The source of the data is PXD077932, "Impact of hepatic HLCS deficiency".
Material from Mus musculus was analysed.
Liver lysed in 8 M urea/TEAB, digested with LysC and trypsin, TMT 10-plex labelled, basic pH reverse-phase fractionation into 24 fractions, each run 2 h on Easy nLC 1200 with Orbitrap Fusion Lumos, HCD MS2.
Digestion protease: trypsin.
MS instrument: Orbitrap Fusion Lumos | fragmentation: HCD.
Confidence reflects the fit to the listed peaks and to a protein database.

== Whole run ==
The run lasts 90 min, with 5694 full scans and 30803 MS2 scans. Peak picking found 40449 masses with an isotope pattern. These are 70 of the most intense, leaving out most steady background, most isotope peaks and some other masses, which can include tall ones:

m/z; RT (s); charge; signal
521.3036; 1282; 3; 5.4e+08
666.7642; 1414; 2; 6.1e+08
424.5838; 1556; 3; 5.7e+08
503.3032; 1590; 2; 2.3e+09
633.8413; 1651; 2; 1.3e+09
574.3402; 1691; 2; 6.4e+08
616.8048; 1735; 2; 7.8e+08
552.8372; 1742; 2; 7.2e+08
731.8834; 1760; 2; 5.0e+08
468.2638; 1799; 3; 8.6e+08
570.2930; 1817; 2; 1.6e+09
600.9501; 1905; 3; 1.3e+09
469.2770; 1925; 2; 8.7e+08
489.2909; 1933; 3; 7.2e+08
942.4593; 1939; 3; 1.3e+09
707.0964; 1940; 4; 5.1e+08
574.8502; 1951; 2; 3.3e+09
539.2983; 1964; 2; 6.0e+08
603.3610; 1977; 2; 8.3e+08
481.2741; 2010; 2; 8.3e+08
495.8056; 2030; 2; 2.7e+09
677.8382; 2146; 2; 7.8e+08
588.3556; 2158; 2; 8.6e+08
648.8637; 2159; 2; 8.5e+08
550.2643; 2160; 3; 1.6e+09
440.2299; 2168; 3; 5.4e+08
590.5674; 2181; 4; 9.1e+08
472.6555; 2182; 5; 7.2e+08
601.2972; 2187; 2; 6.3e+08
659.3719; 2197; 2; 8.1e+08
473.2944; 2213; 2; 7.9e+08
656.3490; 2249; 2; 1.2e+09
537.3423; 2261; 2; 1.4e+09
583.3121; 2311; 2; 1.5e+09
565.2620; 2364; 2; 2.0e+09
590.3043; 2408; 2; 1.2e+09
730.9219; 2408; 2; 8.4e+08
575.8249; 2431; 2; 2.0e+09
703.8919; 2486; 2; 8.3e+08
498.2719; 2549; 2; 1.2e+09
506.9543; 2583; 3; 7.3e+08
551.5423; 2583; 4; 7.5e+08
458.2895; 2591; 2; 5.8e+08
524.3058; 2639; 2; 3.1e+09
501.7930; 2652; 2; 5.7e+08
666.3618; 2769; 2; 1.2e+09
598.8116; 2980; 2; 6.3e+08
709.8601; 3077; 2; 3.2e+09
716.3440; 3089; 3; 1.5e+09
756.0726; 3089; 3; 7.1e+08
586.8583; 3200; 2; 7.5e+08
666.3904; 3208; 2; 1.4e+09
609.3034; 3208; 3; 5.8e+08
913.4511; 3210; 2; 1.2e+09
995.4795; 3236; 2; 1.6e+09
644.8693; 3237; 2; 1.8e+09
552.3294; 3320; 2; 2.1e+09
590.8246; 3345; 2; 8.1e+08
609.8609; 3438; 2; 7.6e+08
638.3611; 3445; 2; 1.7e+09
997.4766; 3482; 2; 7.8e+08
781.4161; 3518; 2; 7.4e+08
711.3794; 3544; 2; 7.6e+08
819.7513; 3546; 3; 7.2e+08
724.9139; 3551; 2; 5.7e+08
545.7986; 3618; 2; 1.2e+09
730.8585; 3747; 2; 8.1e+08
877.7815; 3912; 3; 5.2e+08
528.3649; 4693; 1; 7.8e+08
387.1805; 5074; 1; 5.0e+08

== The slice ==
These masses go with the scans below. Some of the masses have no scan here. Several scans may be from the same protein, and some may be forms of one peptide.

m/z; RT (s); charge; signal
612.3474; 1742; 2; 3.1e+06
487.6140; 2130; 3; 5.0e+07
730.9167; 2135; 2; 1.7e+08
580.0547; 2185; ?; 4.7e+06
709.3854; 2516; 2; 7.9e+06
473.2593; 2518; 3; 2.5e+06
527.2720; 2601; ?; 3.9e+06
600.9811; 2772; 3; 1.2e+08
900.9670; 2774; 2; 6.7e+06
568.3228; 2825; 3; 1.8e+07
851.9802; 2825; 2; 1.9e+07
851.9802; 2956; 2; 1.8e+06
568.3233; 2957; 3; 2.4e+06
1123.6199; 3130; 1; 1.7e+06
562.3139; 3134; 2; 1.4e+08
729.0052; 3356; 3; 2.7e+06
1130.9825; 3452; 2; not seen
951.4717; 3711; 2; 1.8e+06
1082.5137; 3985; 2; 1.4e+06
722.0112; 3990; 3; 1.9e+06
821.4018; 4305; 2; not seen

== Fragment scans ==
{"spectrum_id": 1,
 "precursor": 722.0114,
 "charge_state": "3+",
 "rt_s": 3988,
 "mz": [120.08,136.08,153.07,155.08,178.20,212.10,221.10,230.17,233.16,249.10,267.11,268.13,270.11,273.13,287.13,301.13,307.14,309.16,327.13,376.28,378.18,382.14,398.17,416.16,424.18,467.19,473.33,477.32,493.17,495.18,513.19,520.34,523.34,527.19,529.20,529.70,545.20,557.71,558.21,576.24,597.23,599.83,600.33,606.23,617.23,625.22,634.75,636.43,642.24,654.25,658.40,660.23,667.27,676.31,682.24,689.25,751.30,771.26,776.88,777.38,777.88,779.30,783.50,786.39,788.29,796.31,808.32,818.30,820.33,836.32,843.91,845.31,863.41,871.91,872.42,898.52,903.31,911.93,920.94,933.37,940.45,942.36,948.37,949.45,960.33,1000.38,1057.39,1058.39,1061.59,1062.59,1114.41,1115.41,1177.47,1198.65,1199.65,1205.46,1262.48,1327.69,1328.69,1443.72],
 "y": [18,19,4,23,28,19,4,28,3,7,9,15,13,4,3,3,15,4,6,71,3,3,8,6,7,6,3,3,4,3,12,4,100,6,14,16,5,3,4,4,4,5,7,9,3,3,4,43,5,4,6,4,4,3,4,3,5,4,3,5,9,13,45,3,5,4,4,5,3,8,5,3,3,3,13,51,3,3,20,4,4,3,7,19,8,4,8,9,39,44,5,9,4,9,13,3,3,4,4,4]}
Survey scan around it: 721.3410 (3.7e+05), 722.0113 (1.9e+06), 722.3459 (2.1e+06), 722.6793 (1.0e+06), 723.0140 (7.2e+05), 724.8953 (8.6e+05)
Peak assignments: 376.28 [y1], 523.34 [y2], 636.43 [y3], 783.50 [y4], 898.52 [y5], 1061.59 [y6], 1198.65 [y7], 599.83 [y7(2+)], 1327.69 [y8], 871.91 [y12(2+)], 268.13 [b3], 776.88 [y10-H2O(2+)], 777.38 [y10-NH3(2+)], 911.93 [y13-NH3(2+)], 153.07 [b2-H2O], 307.14 [b4-H2O], 576.24 [b7-H2O], 948.37 [b10-H2O], 155.08 [internal-GP], 212.10 [internal-GPG], 249.10 [internal-EH-H2O], 267.11 [internal-EH], 270.11 [internal-PGD], 273.13 [internal-HY-CO], 301.13 [internal-HY], 309.16 [internal-GPGP], 327.13 [internal-GPGD], 382.14 [internal-DEH], 398.17 [internal-PGDQ], 416.16 [internal-HYD], 424.18 [internal-PGPGD], 513.19 [internal-PGDQD], 545.20 [internal-DEHY], 642.24 [internal-PGDQDE], 120.08 [immonium F], 136.08 [immonium Y], 230.17 [intact tag], 600.33 [y7(2+)+i], 777.88 [y10-NH3(2+)+i], 1062.59 [y6+i], 1199.65 [y7+i], 1328.69 [y8+i]
Candidate sequences: {"(+42.01)-AGPGPGDQDEHYDFLFK(+229.16)": 0.99}
Source protein: Ras-related protein Rab-43 (Rab43, Q8CG50)

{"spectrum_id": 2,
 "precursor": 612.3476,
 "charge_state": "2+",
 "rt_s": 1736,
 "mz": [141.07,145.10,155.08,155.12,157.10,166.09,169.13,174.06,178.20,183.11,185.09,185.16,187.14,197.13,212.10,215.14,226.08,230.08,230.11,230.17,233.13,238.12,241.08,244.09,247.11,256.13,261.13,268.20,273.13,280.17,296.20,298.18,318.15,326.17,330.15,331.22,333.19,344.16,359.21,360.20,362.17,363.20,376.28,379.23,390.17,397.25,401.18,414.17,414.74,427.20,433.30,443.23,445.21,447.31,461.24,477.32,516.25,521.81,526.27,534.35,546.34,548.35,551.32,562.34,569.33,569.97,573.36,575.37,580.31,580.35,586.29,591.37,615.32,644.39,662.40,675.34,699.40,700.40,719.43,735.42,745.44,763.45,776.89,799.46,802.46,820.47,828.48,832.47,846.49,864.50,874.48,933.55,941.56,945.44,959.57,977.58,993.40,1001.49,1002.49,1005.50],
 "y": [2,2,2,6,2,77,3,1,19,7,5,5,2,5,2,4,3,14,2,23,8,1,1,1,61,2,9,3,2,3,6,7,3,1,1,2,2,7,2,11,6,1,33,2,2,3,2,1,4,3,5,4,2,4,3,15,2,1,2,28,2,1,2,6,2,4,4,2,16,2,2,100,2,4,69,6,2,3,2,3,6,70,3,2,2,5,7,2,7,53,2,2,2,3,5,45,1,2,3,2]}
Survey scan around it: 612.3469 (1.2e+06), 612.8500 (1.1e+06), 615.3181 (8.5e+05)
Peak assignments: 376.28 [y1], 477.32 [y2], 534.35 [y3], 591.37 [y4], 662.40 [y5], 763.45 [y6], 864.50 [y7], 977.58 [y8], 247.11 [b2], 360.20 [b3], 461.24 [b4], 573.36 [y4-H2O], 644.39 [y5-H2O], 745.44 [y6-H2O], 846.49 [y7-H2O], 959.57 [y8-H2O], 183.11 [b2-CH4SO], 296.20 [b3-CH4SO], 397.25 [b4-CH4SO], 443.23 [b4-H2O], 569.33 [b6-CH4SO], 615.32 [b6-H2O], 580.35 [precursor-CH4SO(2+)], 187.14 [internal-LT-CO], 197.13 [internal-LT-H2O], 212.10 [internal-TAG-H2O], 215.14 [internal-LT], 230.11 [internal-TAG], 233.13 [internal-M(+15.99)L-CO], 261.13 [internal-M(+15.99)L], 344.16 [internal-M(+15.99)LT-H2O], 362.17 [internal-M(+15.99)LT], 230.17 [intact tag]
Candidate sequences: {"VM(+15.99)LTTAGGTK(+229.16)": 0.99}
Source protein: Unconventional myosin-VI (Myo6, Q64331)

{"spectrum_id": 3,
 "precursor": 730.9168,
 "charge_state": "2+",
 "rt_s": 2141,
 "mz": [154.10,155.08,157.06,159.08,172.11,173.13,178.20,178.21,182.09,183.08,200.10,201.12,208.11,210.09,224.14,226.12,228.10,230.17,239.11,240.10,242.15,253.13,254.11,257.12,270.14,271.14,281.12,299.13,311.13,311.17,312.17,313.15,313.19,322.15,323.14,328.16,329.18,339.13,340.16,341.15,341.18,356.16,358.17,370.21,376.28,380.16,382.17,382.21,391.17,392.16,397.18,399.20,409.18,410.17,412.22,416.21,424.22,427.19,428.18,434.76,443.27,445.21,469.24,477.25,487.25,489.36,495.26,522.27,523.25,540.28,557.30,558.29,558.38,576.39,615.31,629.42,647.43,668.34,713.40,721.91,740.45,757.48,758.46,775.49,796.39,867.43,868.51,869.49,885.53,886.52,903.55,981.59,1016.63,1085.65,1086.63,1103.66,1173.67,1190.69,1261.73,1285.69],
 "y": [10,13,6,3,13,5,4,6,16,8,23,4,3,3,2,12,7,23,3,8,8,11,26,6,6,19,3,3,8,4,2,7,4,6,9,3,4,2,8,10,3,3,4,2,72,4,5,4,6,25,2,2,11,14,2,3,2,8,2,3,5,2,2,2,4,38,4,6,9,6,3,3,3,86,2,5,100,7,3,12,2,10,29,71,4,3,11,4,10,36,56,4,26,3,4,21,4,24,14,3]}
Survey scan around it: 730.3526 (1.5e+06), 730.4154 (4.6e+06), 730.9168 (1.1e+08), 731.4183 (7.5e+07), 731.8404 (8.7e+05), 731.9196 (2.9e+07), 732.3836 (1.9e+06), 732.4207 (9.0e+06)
Peak assignments: 376.28 [y1], 489.36 [y2], 576.39 [y3], 647.43 [y4], 775.49 [y5], 903.55 [y6], 1016.63 [y7], 1103.66 [y8], 1190.69 [y9], 1261.73 [y10], 200.10 [b2], 271.14 [b3], 358.17 [b4], 445.21 [b5], 558.29 [b6], 558.38 [y3-H2O], 629.42 [y4-H2O], 757.48 [y5-H2O], 758.46 [y5-NH3], 885.53 [y6-H2O], 886.52 [y6-NH3], 443.27 [y6-H2O(2+)], 1085.65 [y8-H2O], 1086.63 [y8-NH3], 1173.67 [y9-NH3], 182.09 [b2-H2O], 183.08 [b2-NH3], 253.13 [b3-H2O], 254.11 [b3-NH3], 340.16 [b4-H2O], 341.15 [b4-NH3], 427.19 [b5-H2O], 428.18 [b5-NH3], 540.28 [b6-H2O], 668.34 [b7-H2O], 796.39 [b8-H2O], 867.43 [b9-H2O], 172.11 [a2], 721.91 [precursor-H2O(2+)], 159.08 [internal-AS], 173.13 [internal-SL-CO], 201.12 [internal-SL], 242.15 [internal-LQ], 257.12 [internal-QQ], 311.17 [internal-SLQ-H2O], 328.16 [internal-QQA], 329.18 [internal-SLQ], 370.21 [internal-LQQ], 416.21 [internal-SSLQ], 230.17 [intact tag]
Candidate sequences: {"QAASSLQQASLK(+229.16)": 0.99}
Source protein: Stress-70 protein, mitochondrial (Hspa9, P38647)

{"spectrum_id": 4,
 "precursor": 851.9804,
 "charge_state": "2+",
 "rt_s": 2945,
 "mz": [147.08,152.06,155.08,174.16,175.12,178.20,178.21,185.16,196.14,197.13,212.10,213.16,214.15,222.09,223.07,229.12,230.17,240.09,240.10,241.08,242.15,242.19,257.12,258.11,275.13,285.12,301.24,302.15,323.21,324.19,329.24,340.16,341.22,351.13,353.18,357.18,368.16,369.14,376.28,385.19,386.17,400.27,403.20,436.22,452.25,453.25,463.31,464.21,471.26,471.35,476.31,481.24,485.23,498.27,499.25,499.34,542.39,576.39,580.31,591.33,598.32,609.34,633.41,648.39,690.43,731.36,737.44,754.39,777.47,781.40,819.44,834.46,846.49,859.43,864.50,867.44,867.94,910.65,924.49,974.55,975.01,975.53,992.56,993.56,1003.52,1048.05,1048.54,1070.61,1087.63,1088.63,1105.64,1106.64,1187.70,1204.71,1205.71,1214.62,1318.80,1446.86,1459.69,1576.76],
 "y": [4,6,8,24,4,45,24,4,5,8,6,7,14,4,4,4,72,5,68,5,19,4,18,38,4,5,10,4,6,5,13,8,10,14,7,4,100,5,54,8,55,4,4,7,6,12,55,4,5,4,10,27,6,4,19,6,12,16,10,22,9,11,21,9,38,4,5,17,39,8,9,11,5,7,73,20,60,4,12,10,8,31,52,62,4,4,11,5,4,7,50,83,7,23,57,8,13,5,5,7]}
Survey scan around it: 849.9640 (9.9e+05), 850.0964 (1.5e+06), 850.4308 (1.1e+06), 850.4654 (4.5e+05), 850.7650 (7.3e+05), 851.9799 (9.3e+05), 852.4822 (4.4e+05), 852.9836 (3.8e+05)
Peak assignments: 376.28 [y1], 463.31 [y2], 576.39 [y3], 633.41 [y4], 690.43 [y5], 777.47 [y6], 864.50 [y7], 992.56 [y8], 1105.64 [y9], 1204.71 [y10], 258.11 [b2], 386.17 [b3], 499.25 [b4], 598.32 [b5], 846.49 [y7-H2O], 974.55 [y8-H2O], 975.53 [y8-NH3], 1087.63 [y9-H2O], 240.10 [b2-H2O], 241.08 [b2-NH3], 368.16 [b3-H2O], 369.14 [b3-NH3], 481.24 [b4-H2O], 580.31 [b5-H2O], 471.26 [a4], 185.16 [internal-IV-CO], 213.16 [internal-IV], 214.15 [internal-QI-CO], 242.15 [internal-QI], 257.12 [internal-QQ], 341.22 [internal-QIV], 230.17 [intact tag], 993.56 [y8+i]
Candidate sequences: {"EQQIVIQSSGGLSK(+229.16)": 0.99}
Source protein: Stress-70 protein, mitochondrial (Hspa9, P38647)

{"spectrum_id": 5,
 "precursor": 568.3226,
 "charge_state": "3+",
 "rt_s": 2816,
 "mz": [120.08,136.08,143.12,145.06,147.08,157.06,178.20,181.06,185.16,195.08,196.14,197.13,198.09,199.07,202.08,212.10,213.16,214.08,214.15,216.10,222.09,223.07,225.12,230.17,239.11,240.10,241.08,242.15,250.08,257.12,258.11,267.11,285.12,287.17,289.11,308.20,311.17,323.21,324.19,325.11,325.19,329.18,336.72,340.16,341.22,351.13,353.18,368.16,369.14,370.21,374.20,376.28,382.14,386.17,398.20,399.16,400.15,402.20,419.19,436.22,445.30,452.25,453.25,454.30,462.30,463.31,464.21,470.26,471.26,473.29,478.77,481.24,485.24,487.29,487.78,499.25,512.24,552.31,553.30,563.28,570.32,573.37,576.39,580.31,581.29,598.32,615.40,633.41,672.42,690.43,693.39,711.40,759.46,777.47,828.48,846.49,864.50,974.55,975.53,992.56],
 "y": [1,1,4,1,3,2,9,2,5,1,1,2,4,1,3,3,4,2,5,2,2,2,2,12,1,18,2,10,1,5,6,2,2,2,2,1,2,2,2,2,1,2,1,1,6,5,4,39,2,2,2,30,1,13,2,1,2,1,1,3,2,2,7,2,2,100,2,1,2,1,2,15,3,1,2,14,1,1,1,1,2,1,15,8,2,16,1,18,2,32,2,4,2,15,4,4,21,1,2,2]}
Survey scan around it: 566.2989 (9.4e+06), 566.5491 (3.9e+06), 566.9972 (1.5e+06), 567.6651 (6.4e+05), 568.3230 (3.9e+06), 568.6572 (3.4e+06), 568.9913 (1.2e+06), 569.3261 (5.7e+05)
Same neutral mass as scan 4, in a different charge state, but 2 min earlier. The peaks in common include that scan's y1, y2, y3, y4, y5, y6, y7 and y8.
Peak assignments: 376.28 [y1], 463.31 [y2], 576.39 [y3], 633.41 [y4], 690.43 [y5], 777.47 [y6], 864.50 [y7], 992.56 [y8], 258.11 [b2], 386.17 [b3], 499.25 [b4], 598.32 [b5], 711.40 [b6], 445.30 [y2-H2O], 615.40 [y4-H2O], 308.20 [y4-H2O(2+)], 672.42 [y5-H2O], 336.72 [y5-H2O(2+)], 759.46 [y6-H2O], 846.49 [y7-H2O], 974.55 [y8-H2O], 975.53 [y8-NH3], 487.78 [y8-H2O(2+)], 240.10 [b2-H2O], 241.08 [b2-NH3], 368.16 [b3-H2O], 369.14 [b3-NH3], 481.24 [b4-H2O], 580.31 [b5-H2O], 581.29 [b5-NH3], 693.39 [b6-H2O], 471.26 [a4], 570.32 [a5], 145.06 [internal-SG], 185.16 [internal-IV-CO], 198.09 [internal-QS-H2O], 202.08 [internal-SGG], 213.16 [internal-IV], 214.15 [internal-QI-CO], 216.10 [internal-QS], 242.15 [internal-QI], 257.12 [internal-QQ], 289.11 [internal-SSGG], 311.17 [internal-IQS-H2O], 329.18 [internal-IQS], 341.22 [internal-QIV], 370.21 [internal-QQI], 454.30 [internal-QIVI], 230.17 [intact tag]
Candidate sequences: {"EQQIVIQSSGGLSK(+229.16)": 0.99}
Source protein: Stress-70 protein, mitochondrial (Hspa9, P38647)

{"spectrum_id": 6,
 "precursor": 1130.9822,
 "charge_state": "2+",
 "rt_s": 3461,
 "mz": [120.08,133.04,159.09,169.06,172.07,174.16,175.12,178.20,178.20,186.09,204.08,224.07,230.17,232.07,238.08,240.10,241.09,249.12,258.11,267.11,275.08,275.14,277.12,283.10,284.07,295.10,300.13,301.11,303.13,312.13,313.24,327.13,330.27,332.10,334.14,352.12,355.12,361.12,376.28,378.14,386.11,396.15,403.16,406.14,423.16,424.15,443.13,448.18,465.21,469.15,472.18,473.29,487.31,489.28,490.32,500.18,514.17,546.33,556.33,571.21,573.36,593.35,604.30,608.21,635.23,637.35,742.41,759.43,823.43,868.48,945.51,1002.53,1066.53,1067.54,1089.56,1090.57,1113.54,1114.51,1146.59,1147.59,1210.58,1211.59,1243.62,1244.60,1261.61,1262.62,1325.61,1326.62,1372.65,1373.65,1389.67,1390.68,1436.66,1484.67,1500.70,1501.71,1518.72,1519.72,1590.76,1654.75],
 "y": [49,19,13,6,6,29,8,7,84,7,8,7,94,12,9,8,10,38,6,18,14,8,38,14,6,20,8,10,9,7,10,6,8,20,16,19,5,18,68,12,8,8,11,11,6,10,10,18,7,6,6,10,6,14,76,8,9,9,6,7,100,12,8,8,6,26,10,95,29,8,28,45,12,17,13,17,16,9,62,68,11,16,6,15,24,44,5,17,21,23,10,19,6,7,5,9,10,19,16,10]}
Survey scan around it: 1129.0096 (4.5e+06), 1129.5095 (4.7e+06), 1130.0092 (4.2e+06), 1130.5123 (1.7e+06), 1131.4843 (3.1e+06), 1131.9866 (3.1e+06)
Peak assignments: 376.28 [y1], 490.32 [y2], 637.35 [y3], 823.43 [y4], 1066.53 [y6], 1210.58 [y8], 1325.61 [y9], 277.12 [b2], 334.14 [b3], 448.18 [b4], 608.21 [b5], 473.29 [y2-NH3], 573.36 [y3-CH4SO], 759.43 [y4-CH4SO], 945.51 [y5-CH4SO], 1002.53 [y6-CH4SO], 1089.56 [y7-CH4SO], 1146.59 [y8-CH4SO], 1261.61 [y9-CH4SO], 1389.67 [y10-CH4SO], 1518.72 [y11-CH4SO], 249.12 [a2], 283.10 [internal-EGN-H2O], 301.11 [internal-EGN], 332.10 [internal-GNC(+57.02)], 361.12 [internal-C(+57.02)AE], 120.08 [immonium F], 133.04 [immonium C(cam)], 159.09 [immonium W], 230.17 [intact tag], 1090.57 [y7-CH4SO+i], 1147.59 [y8-CH4SO+i], 1211.59 [y8+i]
Candidate sequences: {"FEGNC(+57.02)AEQDGSGWWM(+15.99)NK(+229.16)": 0.99}
Source protein: Fibrinogen gamma chain (Fgg, Q8VCM7)

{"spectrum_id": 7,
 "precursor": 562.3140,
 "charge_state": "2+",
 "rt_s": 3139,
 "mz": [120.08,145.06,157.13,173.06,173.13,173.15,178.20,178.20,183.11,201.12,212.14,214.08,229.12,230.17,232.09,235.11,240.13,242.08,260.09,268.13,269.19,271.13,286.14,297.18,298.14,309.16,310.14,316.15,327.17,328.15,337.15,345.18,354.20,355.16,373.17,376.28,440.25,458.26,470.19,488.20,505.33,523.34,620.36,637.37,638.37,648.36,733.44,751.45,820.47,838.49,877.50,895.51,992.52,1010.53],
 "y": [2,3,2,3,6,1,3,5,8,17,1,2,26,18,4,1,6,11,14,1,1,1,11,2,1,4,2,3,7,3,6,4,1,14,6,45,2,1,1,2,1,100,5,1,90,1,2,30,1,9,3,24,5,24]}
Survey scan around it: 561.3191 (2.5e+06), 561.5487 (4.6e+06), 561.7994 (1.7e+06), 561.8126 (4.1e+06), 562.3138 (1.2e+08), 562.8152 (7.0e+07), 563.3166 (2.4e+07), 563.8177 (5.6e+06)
Peak assignments: 376.28 [y1], 523.34 [y2], 638.37 [y3], 751.45 [y4], 838.49 [y5], 895.51 [y6], 1010.53 [y7], 229.12 [b2], 286.14 [b3], 373.17 [b4], 505.33 [y2-H2O], 620.36 [y3-H2O], 733.44 [y4-H2O], 820.47 [y5-H2O], 877.50 [y6-H2O], 992.52 [y7-H2O], 268.13 [b3-H2O], 355.16 [b4-H2O], 201.12 [a2], 345.18 [a4], 145.06 [internal-GS], 173.06 [internal-DG], 242.08 [internal-DGS-H2O], 260.09 [internal-DGS], 298.14 [internal-SLD-H2O], 316.15 [internal-SLD], 120.08 [immonium F], 230.17 [intact tag]
Candidate sequences: {"IDGSLDFK(+229.16)": 0.99}
Source protein: Fibrinogen gamma chain (Fgg, Q8VCM7)

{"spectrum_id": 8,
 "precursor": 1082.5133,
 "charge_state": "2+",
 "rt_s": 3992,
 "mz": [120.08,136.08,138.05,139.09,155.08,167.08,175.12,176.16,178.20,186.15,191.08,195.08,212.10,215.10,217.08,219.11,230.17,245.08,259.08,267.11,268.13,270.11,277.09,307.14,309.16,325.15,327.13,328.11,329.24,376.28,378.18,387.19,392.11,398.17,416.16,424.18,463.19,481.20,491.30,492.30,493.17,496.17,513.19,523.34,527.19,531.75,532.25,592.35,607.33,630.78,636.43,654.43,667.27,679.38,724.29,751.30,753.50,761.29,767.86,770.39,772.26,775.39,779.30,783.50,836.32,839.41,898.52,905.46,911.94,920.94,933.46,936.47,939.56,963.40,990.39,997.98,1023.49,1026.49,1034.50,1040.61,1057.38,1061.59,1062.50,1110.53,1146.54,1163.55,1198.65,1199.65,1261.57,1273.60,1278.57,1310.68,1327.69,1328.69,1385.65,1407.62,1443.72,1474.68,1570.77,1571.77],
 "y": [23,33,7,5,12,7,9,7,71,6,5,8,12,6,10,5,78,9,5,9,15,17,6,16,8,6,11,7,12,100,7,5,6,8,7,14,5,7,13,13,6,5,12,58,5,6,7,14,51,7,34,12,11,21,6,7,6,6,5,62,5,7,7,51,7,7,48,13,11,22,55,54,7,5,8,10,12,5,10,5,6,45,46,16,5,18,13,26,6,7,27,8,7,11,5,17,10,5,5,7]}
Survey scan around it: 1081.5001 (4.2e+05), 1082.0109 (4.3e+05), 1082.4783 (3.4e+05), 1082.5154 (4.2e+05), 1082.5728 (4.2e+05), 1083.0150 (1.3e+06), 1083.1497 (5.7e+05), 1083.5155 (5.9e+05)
The same neutral mass as scan 1, at another charge and at about the same time. Recurring here: scan 1's y1, y2, y3, y4, y5, y6, y7 and y8.
Peak assignments: 376.28 [y1], 523.34 [y2], 636.43 [y3], 783.50 [y4], 898.52 [y5], 1061.59 [y6], 1198.65 [y7], 1327.69 [y8], 1570.77 [y10], 268.13 [b3], 325.15 [b4], 911.94 [y13-NH3(2+)], 307.14 [b4-H2O], 212.10 [internal-GPG], 270.11 [internal-PGD], 309.16 [internal-GPGP], 327.13 [internal-GPGD], 398.17 [internal-PGDQ], 416.16 [internal-HYD], 424.18 [internal-PGPGD], 513.19 [internal-PGDQD], 120.08 [immonium F], 136.08 [immonium Y], 230.17 [intact tag], 1328.69 [y8+i], 1571.77 [y10+i]
Candidate sequences: {"(+42.01)-AGPGPGDQDEHYDFLFK(+229.16)": 0.99}
Source protein: Ras-related protein Rab-43 (Rab43, Q8CG50)
Probable co-eluting peptide: (+229.16)-VYDYYETDEM(+15.99)AFAEYSSPC(+57.02)STDK(+229.16) (3+, m/z 1082.48): 491.30 [y2], 492.30 [b2], 592.35 [y3], 607.33 [b3], 679.38 [y4], 770.39 [b4], 839.41 [y5], 933.46 [b5], 936.47 [y6], 1023.49 [y7], 1062.50 [b6], 1110.53 [y8], 1163.55 [b7], 1273.60 [y9], 1278.57 [b8], 1407.62 [b9]

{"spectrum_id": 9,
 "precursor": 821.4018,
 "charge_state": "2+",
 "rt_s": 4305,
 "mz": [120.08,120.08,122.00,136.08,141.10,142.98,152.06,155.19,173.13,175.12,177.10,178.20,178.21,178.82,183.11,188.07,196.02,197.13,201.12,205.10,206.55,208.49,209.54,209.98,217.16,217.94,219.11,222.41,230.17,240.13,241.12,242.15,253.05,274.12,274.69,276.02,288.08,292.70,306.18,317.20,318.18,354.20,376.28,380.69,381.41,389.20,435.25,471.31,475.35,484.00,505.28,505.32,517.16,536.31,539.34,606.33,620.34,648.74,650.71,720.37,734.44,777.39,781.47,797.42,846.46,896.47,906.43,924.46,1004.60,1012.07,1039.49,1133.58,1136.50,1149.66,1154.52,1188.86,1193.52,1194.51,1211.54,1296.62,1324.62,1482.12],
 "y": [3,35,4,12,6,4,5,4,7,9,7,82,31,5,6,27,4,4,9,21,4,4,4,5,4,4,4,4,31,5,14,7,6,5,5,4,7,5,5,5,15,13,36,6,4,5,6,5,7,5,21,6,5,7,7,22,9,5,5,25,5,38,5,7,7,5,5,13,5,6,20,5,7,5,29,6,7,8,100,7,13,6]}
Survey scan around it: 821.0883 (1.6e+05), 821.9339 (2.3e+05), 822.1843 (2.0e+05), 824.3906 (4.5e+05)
Peak assignments: 205.10 [y1], 318.18 [y2], 317.20 [b1], 505.28 [b3], 606.33 [b4], 720.37 [b5], 777.39 [b6], 924.46 [b7], 1039.49 [b8], 1154.52 [b9], 1211.54 [b10], 1324.62 [b11], 1136.50 [b9-H2O], 1193.52 [b10-H2O], 1194.51 [b10-NH3], 896.47 [a7], 1296.62 [a11], 288.08 [internal-DDG], 120.08 [immonium F], 230.17 [intact tag]
Candidate sequences: {"(+229.16)-SSTTNGFDDGIIW": 0.99}
Source protein: Fibrinogen gamma chain (Fgg, Q8VCM7)

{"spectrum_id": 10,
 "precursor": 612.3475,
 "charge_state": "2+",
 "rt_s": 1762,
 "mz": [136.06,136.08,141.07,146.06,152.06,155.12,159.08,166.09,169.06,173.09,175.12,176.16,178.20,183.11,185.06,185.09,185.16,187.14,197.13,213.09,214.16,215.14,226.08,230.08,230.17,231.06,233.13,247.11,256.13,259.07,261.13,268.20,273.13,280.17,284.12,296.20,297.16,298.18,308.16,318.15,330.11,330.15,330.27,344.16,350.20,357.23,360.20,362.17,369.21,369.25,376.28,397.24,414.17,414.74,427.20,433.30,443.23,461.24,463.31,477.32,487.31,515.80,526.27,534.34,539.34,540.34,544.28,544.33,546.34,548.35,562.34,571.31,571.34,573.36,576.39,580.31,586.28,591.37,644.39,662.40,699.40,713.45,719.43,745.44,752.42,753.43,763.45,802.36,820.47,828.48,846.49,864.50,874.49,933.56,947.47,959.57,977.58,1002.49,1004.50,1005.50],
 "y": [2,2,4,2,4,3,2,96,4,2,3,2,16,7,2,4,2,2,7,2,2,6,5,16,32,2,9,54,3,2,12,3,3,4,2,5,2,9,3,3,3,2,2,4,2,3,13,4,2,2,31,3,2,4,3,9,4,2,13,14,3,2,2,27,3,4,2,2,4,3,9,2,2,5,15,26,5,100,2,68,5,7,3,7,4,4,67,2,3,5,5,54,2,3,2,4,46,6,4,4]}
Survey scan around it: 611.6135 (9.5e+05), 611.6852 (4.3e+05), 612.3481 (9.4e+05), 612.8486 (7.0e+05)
The same precursor as scan 2 and at about the same time. Shared peaks include that scan's y1, y2, y3, y4, y5, y6, y7 and y8.
Peak assignments: 376.28 [y1], 477.32 [y2], 534.34 [y3], 591.37 [y4], 662.40 [y5], 763.45 [y6], 864.50 [y7], 977.58 [y8], 247.11 [b2], 360.20 [b3], 461.24 [b4], 573.36 [y4-H2O], 644.39 [y5-H2O], 745.44 [y6-H2O], 846.49 [y7-H2O], 959.57 [y8-H2O], 183.11 [b2-CH4SO], 296.20 [b3-CH4SO], 397.24 [b4-CH4SO], 443.23 [b4-H2O], 544.28 [b5-H2O], 141.07 [internal-GT-H2O], 159.08 [internal-GT], 173.09 [internal-TA], 187.14 [internal-LT-CO], 197.13 [internal-LT-H2O], 215.14 [internal-LT], 233.13 [internal-M(+15.99)L-CO], 261.13 [internal-M(+15.99)L], 344.16 [internal-M(+15.99)LT-H2O], 362.17 [internal-M(+15.99)LT], 230.17 [intact tag]
Candidate sequences: {"VM(+15.99)LTTAGGTK(+229.16)": 0.99}
Source protein: Unconventional myosin-VI (Myo6, Q64331)

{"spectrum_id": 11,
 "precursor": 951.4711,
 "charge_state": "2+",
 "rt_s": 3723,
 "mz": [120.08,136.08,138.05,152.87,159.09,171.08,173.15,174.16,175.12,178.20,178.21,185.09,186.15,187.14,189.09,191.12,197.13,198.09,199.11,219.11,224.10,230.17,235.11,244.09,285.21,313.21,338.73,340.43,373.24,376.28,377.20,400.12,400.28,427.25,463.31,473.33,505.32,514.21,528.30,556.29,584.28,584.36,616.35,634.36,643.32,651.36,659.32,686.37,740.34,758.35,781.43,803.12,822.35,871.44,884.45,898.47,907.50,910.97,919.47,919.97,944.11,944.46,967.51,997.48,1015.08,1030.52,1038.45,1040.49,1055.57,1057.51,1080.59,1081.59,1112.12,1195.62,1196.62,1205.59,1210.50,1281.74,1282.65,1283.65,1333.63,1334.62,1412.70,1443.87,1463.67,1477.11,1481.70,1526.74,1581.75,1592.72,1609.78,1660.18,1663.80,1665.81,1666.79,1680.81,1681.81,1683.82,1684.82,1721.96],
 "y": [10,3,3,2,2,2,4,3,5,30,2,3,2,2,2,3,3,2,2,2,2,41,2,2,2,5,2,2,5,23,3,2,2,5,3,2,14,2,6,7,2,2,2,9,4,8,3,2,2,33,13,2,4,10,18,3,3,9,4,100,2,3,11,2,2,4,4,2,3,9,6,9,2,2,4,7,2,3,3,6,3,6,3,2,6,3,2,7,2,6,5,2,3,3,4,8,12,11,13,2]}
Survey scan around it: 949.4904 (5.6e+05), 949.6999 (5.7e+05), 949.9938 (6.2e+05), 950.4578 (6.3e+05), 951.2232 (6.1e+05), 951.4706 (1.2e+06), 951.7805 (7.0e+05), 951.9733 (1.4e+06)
Peak assignments: 376.28 [y1], 505.32 [y2], 634.36 [y3], 781.43 [y4], 967.51 [y5], 1080.59 [y6], 1195.62 [y7], 1282.65 [y8], 377.20 [b1], 822.35 [b5], 616.35 [y3-H2O], 427.25 [b2-CH4SO], 556.29 [b3-CH4SO], 643.32 [b4-CH4SO], 758.35 [b5-CH4SO], 871.44 [b6-CH4SO], 1057.51 [b7-CH4SO], 1333.63 [b9-CH4SO], 919.47 [precursor-CH4SO(2+)], 120.08 [immonium F], 159.09 [immonium W], 230.17 [intact tag]
Candidate sequences: {"(+229.16)-M(+15.99)NESDIWFEEK(+229.16)": 0.99}
Source protein: Sorting nexin-1 (Snx1, Q9WV80)

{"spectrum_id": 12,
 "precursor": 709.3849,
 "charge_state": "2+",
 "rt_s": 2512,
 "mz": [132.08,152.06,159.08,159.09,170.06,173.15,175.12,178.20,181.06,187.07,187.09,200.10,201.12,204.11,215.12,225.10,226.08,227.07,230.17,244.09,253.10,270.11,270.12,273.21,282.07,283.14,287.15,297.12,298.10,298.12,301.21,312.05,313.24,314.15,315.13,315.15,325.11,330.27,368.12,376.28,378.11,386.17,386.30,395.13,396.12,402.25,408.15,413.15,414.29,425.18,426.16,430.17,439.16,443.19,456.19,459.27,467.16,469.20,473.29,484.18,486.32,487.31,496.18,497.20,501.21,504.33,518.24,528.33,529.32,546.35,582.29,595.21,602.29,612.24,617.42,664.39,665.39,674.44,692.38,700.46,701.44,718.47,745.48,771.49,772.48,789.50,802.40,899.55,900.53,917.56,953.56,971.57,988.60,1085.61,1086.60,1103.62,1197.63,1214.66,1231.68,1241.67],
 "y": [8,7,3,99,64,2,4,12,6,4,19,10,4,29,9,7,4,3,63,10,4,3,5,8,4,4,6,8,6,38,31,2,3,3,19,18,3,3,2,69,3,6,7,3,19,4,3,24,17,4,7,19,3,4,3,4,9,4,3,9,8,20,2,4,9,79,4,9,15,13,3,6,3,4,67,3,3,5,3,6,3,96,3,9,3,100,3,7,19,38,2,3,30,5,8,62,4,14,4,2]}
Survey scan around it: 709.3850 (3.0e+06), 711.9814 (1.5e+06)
Peak assignments: 376.28 [y1], 504.33 [y2], 617.42 [y3], 718.47 [y4], 789.50 [y5], 917.56 [y6], 988.60 [y7], 1103.62 [y8], 1231.68 [y9], 315.15 [b2], 430.17 [b3], 501.21 [b4], 486.32 [y2-H2O], 487.31 [y2-NH3], 700.46 [y4-H2O], 701.44 [y4-NH3], 771.49 [y5-H2O], 772.48 [y5-NH3], 899.55 [y6-H2O], 900.53 [y6-NH3], 971.57 [y7-NH3], 1085.61 [y8-H2O], 1086.60 [y8-NH3], 1214.66 [y9-NH3], 298.12 [b2-NH3], 413.15 [b3-NH3], 484.18 [b4-NH3], 612.24 [b5-NH3], 287.15 [a2], 159.08 [internal-DA-CO], 187.07 [internal-DA], 200.10 [internal-AQ], 244.09 [internal-QD], 315.13 [internal-QDA], 386.17 [internal-DAQA], 443.19 [internal-QDAQ], 159.09 [immonium W], 230.17 [intact tag]
Candidate sequences: {"WQDAQATLQK(+229.16)": 0.99}
Source protein: Sorting nexin-1 (Snx1, Q9WV80)

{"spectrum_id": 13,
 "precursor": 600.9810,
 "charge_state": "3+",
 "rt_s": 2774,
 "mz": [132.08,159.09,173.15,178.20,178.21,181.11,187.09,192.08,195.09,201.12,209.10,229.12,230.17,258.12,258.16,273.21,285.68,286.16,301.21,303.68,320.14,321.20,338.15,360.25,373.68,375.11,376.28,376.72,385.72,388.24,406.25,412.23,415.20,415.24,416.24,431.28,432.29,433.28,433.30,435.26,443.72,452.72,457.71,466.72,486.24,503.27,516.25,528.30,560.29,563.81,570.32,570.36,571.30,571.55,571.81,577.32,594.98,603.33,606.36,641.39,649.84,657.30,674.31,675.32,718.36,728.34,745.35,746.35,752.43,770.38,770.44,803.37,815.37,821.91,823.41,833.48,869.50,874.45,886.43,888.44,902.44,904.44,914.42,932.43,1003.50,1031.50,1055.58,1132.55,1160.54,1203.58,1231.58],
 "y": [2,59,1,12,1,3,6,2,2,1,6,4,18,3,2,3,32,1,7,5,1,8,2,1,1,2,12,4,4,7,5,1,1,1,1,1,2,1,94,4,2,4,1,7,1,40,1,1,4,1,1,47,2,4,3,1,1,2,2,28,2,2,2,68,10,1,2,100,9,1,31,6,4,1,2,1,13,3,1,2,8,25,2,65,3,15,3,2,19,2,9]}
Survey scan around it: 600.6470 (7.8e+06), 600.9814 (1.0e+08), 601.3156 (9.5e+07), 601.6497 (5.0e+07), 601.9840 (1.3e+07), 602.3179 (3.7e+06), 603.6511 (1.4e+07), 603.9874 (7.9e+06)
Peak assignments: 376.28 [y1], 433.30 [y2], 570.36 [y3], 285.68 [y3(2+)], 641.39 [y4], 321.20 [y4(2+)], 770.44 [y5], 385.72 [y5(2+)], 869.50 [y6], 435.26 [y6(2+)], 1055.58 [y7], 528.30 [y7(2+)], 563.81 [y8(2+)], 649.84 [y10(2+)], 301.21 [b1], 388.24 [b2], 503.27 [b3], 560.29 [b4], 675.32 [b5], 746.35 [b6], 932.43 [b7], 1031.50 [b8], 1160.54 [b9], 1231.58 [b10], 752.43 [y5-H2O], 376.72 [y5-H2O(2+)], 486.24 [b3-NH3], 657.30 [b5-H2O], 728.34 [b6-H2O], 914.42 [b7-H2O], 273.21 [a1], 360.25 [a2], 718.36 [a6], 904.44 [a7], 1003.50 [a8], 1132.55 [a9], 1203.58 [a10], 594.98 [precursor-H2O(3+)], 181.11 [internal-AH-CO], 195.09 [internal-HG], 201.12 [internal-VE-CO], 209.10 [internal-AH], 229.12 [internal-VE], 258.12 [internal-AW], 258.16 [internal-WV-CO], 286.16 [internal-WV], 320.14 [internal-EAH-H2O], 338.15 [internal-EAH], 375.11 [internal-SN(+0.98)GD], 415.20 [internal-WVE], 159.09 [immonium W], 230.17 [intact tag]
Candidate sequences: {"(+229.16)-ASN(+0.98)GDAWVEAHGK(+229.16)": 0.99}
Source protein: Stress-70 protein, mitochondrial (Hspa9, P38647)

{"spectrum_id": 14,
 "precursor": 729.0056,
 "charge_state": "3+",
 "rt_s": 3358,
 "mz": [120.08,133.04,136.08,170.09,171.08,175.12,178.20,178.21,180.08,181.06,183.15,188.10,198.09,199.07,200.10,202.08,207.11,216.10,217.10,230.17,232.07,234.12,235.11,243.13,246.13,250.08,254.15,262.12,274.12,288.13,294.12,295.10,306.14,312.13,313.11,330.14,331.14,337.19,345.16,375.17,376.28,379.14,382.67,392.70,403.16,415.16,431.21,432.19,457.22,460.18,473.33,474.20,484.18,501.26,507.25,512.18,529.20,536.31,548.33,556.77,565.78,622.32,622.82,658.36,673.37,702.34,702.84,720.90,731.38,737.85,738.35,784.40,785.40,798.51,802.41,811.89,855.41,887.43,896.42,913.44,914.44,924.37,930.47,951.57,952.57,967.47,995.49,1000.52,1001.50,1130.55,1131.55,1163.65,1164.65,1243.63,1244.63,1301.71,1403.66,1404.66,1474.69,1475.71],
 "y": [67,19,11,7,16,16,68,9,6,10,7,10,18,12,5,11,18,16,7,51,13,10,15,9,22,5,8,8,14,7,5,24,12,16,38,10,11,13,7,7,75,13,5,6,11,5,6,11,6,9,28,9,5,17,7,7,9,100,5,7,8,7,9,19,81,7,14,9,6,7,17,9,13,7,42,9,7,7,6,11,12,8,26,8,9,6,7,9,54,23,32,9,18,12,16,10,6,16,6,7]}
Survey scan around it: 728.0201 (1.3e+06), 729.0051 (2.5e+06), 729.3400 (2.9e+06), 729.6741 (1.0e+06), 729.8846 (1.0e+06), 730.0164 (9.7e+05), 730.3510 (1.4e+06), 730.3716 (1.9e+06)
Peak assignments: 376.28 [y1], 536.31 [y2], 673.37 [y3], 337.19 [y3(2+)], 802.41 [y4], 930.47 [y5], 1001.50 [y6], 501.26 [y6(2+)], 1130.55 [y7], 565.78 [y7(2+)], 1243.63 [y8], 622.32 [y8(2+)], 1403.66 [y9], 702.34 [y9(2+)], 1474.69 [y10], 737.85 [y10(2+)], 216.10 [b2], 330.14 [b3], 784.40 [y4-H2O], 392.70 [y4-H2O(2+)], 913.44 [y5-NH3], 457.22 [y5-NH3(2+)], 556.77 [y7-H2O(2+)], 198.09 [b2-H2O], 199.07 [b2-NH3], 312.13 [b3-H2O], 313.11 [b3-NH3], 460.18 [b4-NH3], 924.37 [b8-H2O], 188.10 [a2], 200.10 [internal-AQ], 202.08 [internal-SN], 207.11 [internal-FS-CO], 217.10 [internal-FS-H2O], 232.07 [internal-AC(+57.02)], 234.12 [internal-NF-CO], 235.11 [internal-FS], 243.13 [internal-LE], 246.13 [internal-C(+57.02)L-CO], 262.12 [internal-NF], 274.12 [internal-C(+57.02)L], 288.13 [internal-SFA-H2O], 306.14 [internal-SFA], 345.16 [internal-AC(+57.02)L], 379.14 [internal-FAC(+57.02)], 403.16 [internal-C(+57.02)LE], 474.20 [internal-AC(+57.02)LE], 120.08 [immonium F], 133.04 [immonium C(cam)], 230.17 [intact tag], 622.82 [y8(2+)+i], 914.44 [y5-NH3+i], 1131.55 [y7+i], 1244.63 [y8+i]
Candidate sequences: {"QSNFSFAC(+57.02)LEAQEHC(+57.02)K(+229.16)": 0.99}
Source protein: Malonyl-CoA-acyl carrier protein transacylase, mitochondrial (Mcat, Q8R3F5)

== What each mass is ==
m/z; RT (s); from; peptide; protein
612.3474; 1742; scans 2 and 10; VM(+15.99)LTTAGGTK(+229.16); Myo6
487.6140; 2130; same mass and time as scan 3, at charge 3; QAASSLQQASLK(+229.16); Hspa9
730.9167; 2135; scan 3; QAASSLQQASLK(+229.16); Hspa9
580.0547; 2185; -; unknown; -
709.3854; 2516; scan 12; WQDAQATLQK(+229.16); Snx1
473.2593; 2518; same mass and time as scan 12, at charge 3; WQDAQATLQK(+229.16); Snx1
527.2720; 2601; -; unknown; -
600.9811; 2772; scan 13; (+229.16)-ASN(+0.98)GDAWVEAHGK(+229.16); Hspa9
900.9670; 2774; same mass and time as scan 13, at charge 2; (+229.16)-ASN(+0.98)GDAWVEAHGK(+229.16); Hspa9
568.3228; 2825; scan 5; EQQIVIQSSGGLSK(+229.16); Hspa9
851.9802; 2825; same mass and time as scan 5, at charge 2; EQQIVIQSSGGLSK(+229.16); Hspa9
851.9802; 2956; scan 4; EQQIVIQSSGGLSK(+229.16); Hspa9
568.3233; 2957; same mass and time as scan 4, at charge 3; EQQIVIQSSGGLSK(+229.16); Hspa9
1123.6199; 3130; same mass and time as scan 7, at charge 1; IDGSLDFK(+229.16); Fgg
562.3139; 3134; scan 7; IDGSLDFK(+229.16); Fgg
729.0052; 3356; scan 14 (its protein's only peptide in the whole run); QSNFSFAC(+57.02)LEAQEHC(+57.02)K(+229.16); Mcat (rests on one peptide)
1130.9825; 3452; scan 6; FEGNC(+57.02)AEQDGSGWWM(+15.99)NK(+229.16); Fgg
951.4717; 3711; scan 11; (+229.16)-M(+15.99)NESDIWFEEK(+229.16); Snx1
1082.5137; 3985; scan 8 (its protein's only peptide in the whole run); (+42.01)-AGPGPGDQDEHYDFLFK(+229.16); Rab43 (rests on one peptide)
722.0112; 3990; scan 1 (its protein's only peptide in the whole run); (+42.01)-AGPGPGDQDEHYDFLFK(+229.16); Rab43 (rests on one peptide)
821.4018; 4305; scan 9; (+229.16)-SSTTNGFDDGIIW; Fgg

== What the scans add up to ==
- Scans 3, 4, 5 and 13: 3 peptides of Stress-70 protein, mitochondrial (Hspa9, P38647). These scans cover residues 147-159, 542-555 and 635-646 of its 679 residues.
- Scans 6, 7 and 9: 3 peptides of Fibrinogen gamma chain (Fgg, Q8VCM7). These scans cover residues 223-230, 347-363 and 382-394 of its 436 residues.
- Scans 11 and 12: 2 peptides of Sorting nexin-1 (Snx1, Q9WV80). These scans cover residues 302-312 and 420-429 of its 522 residues.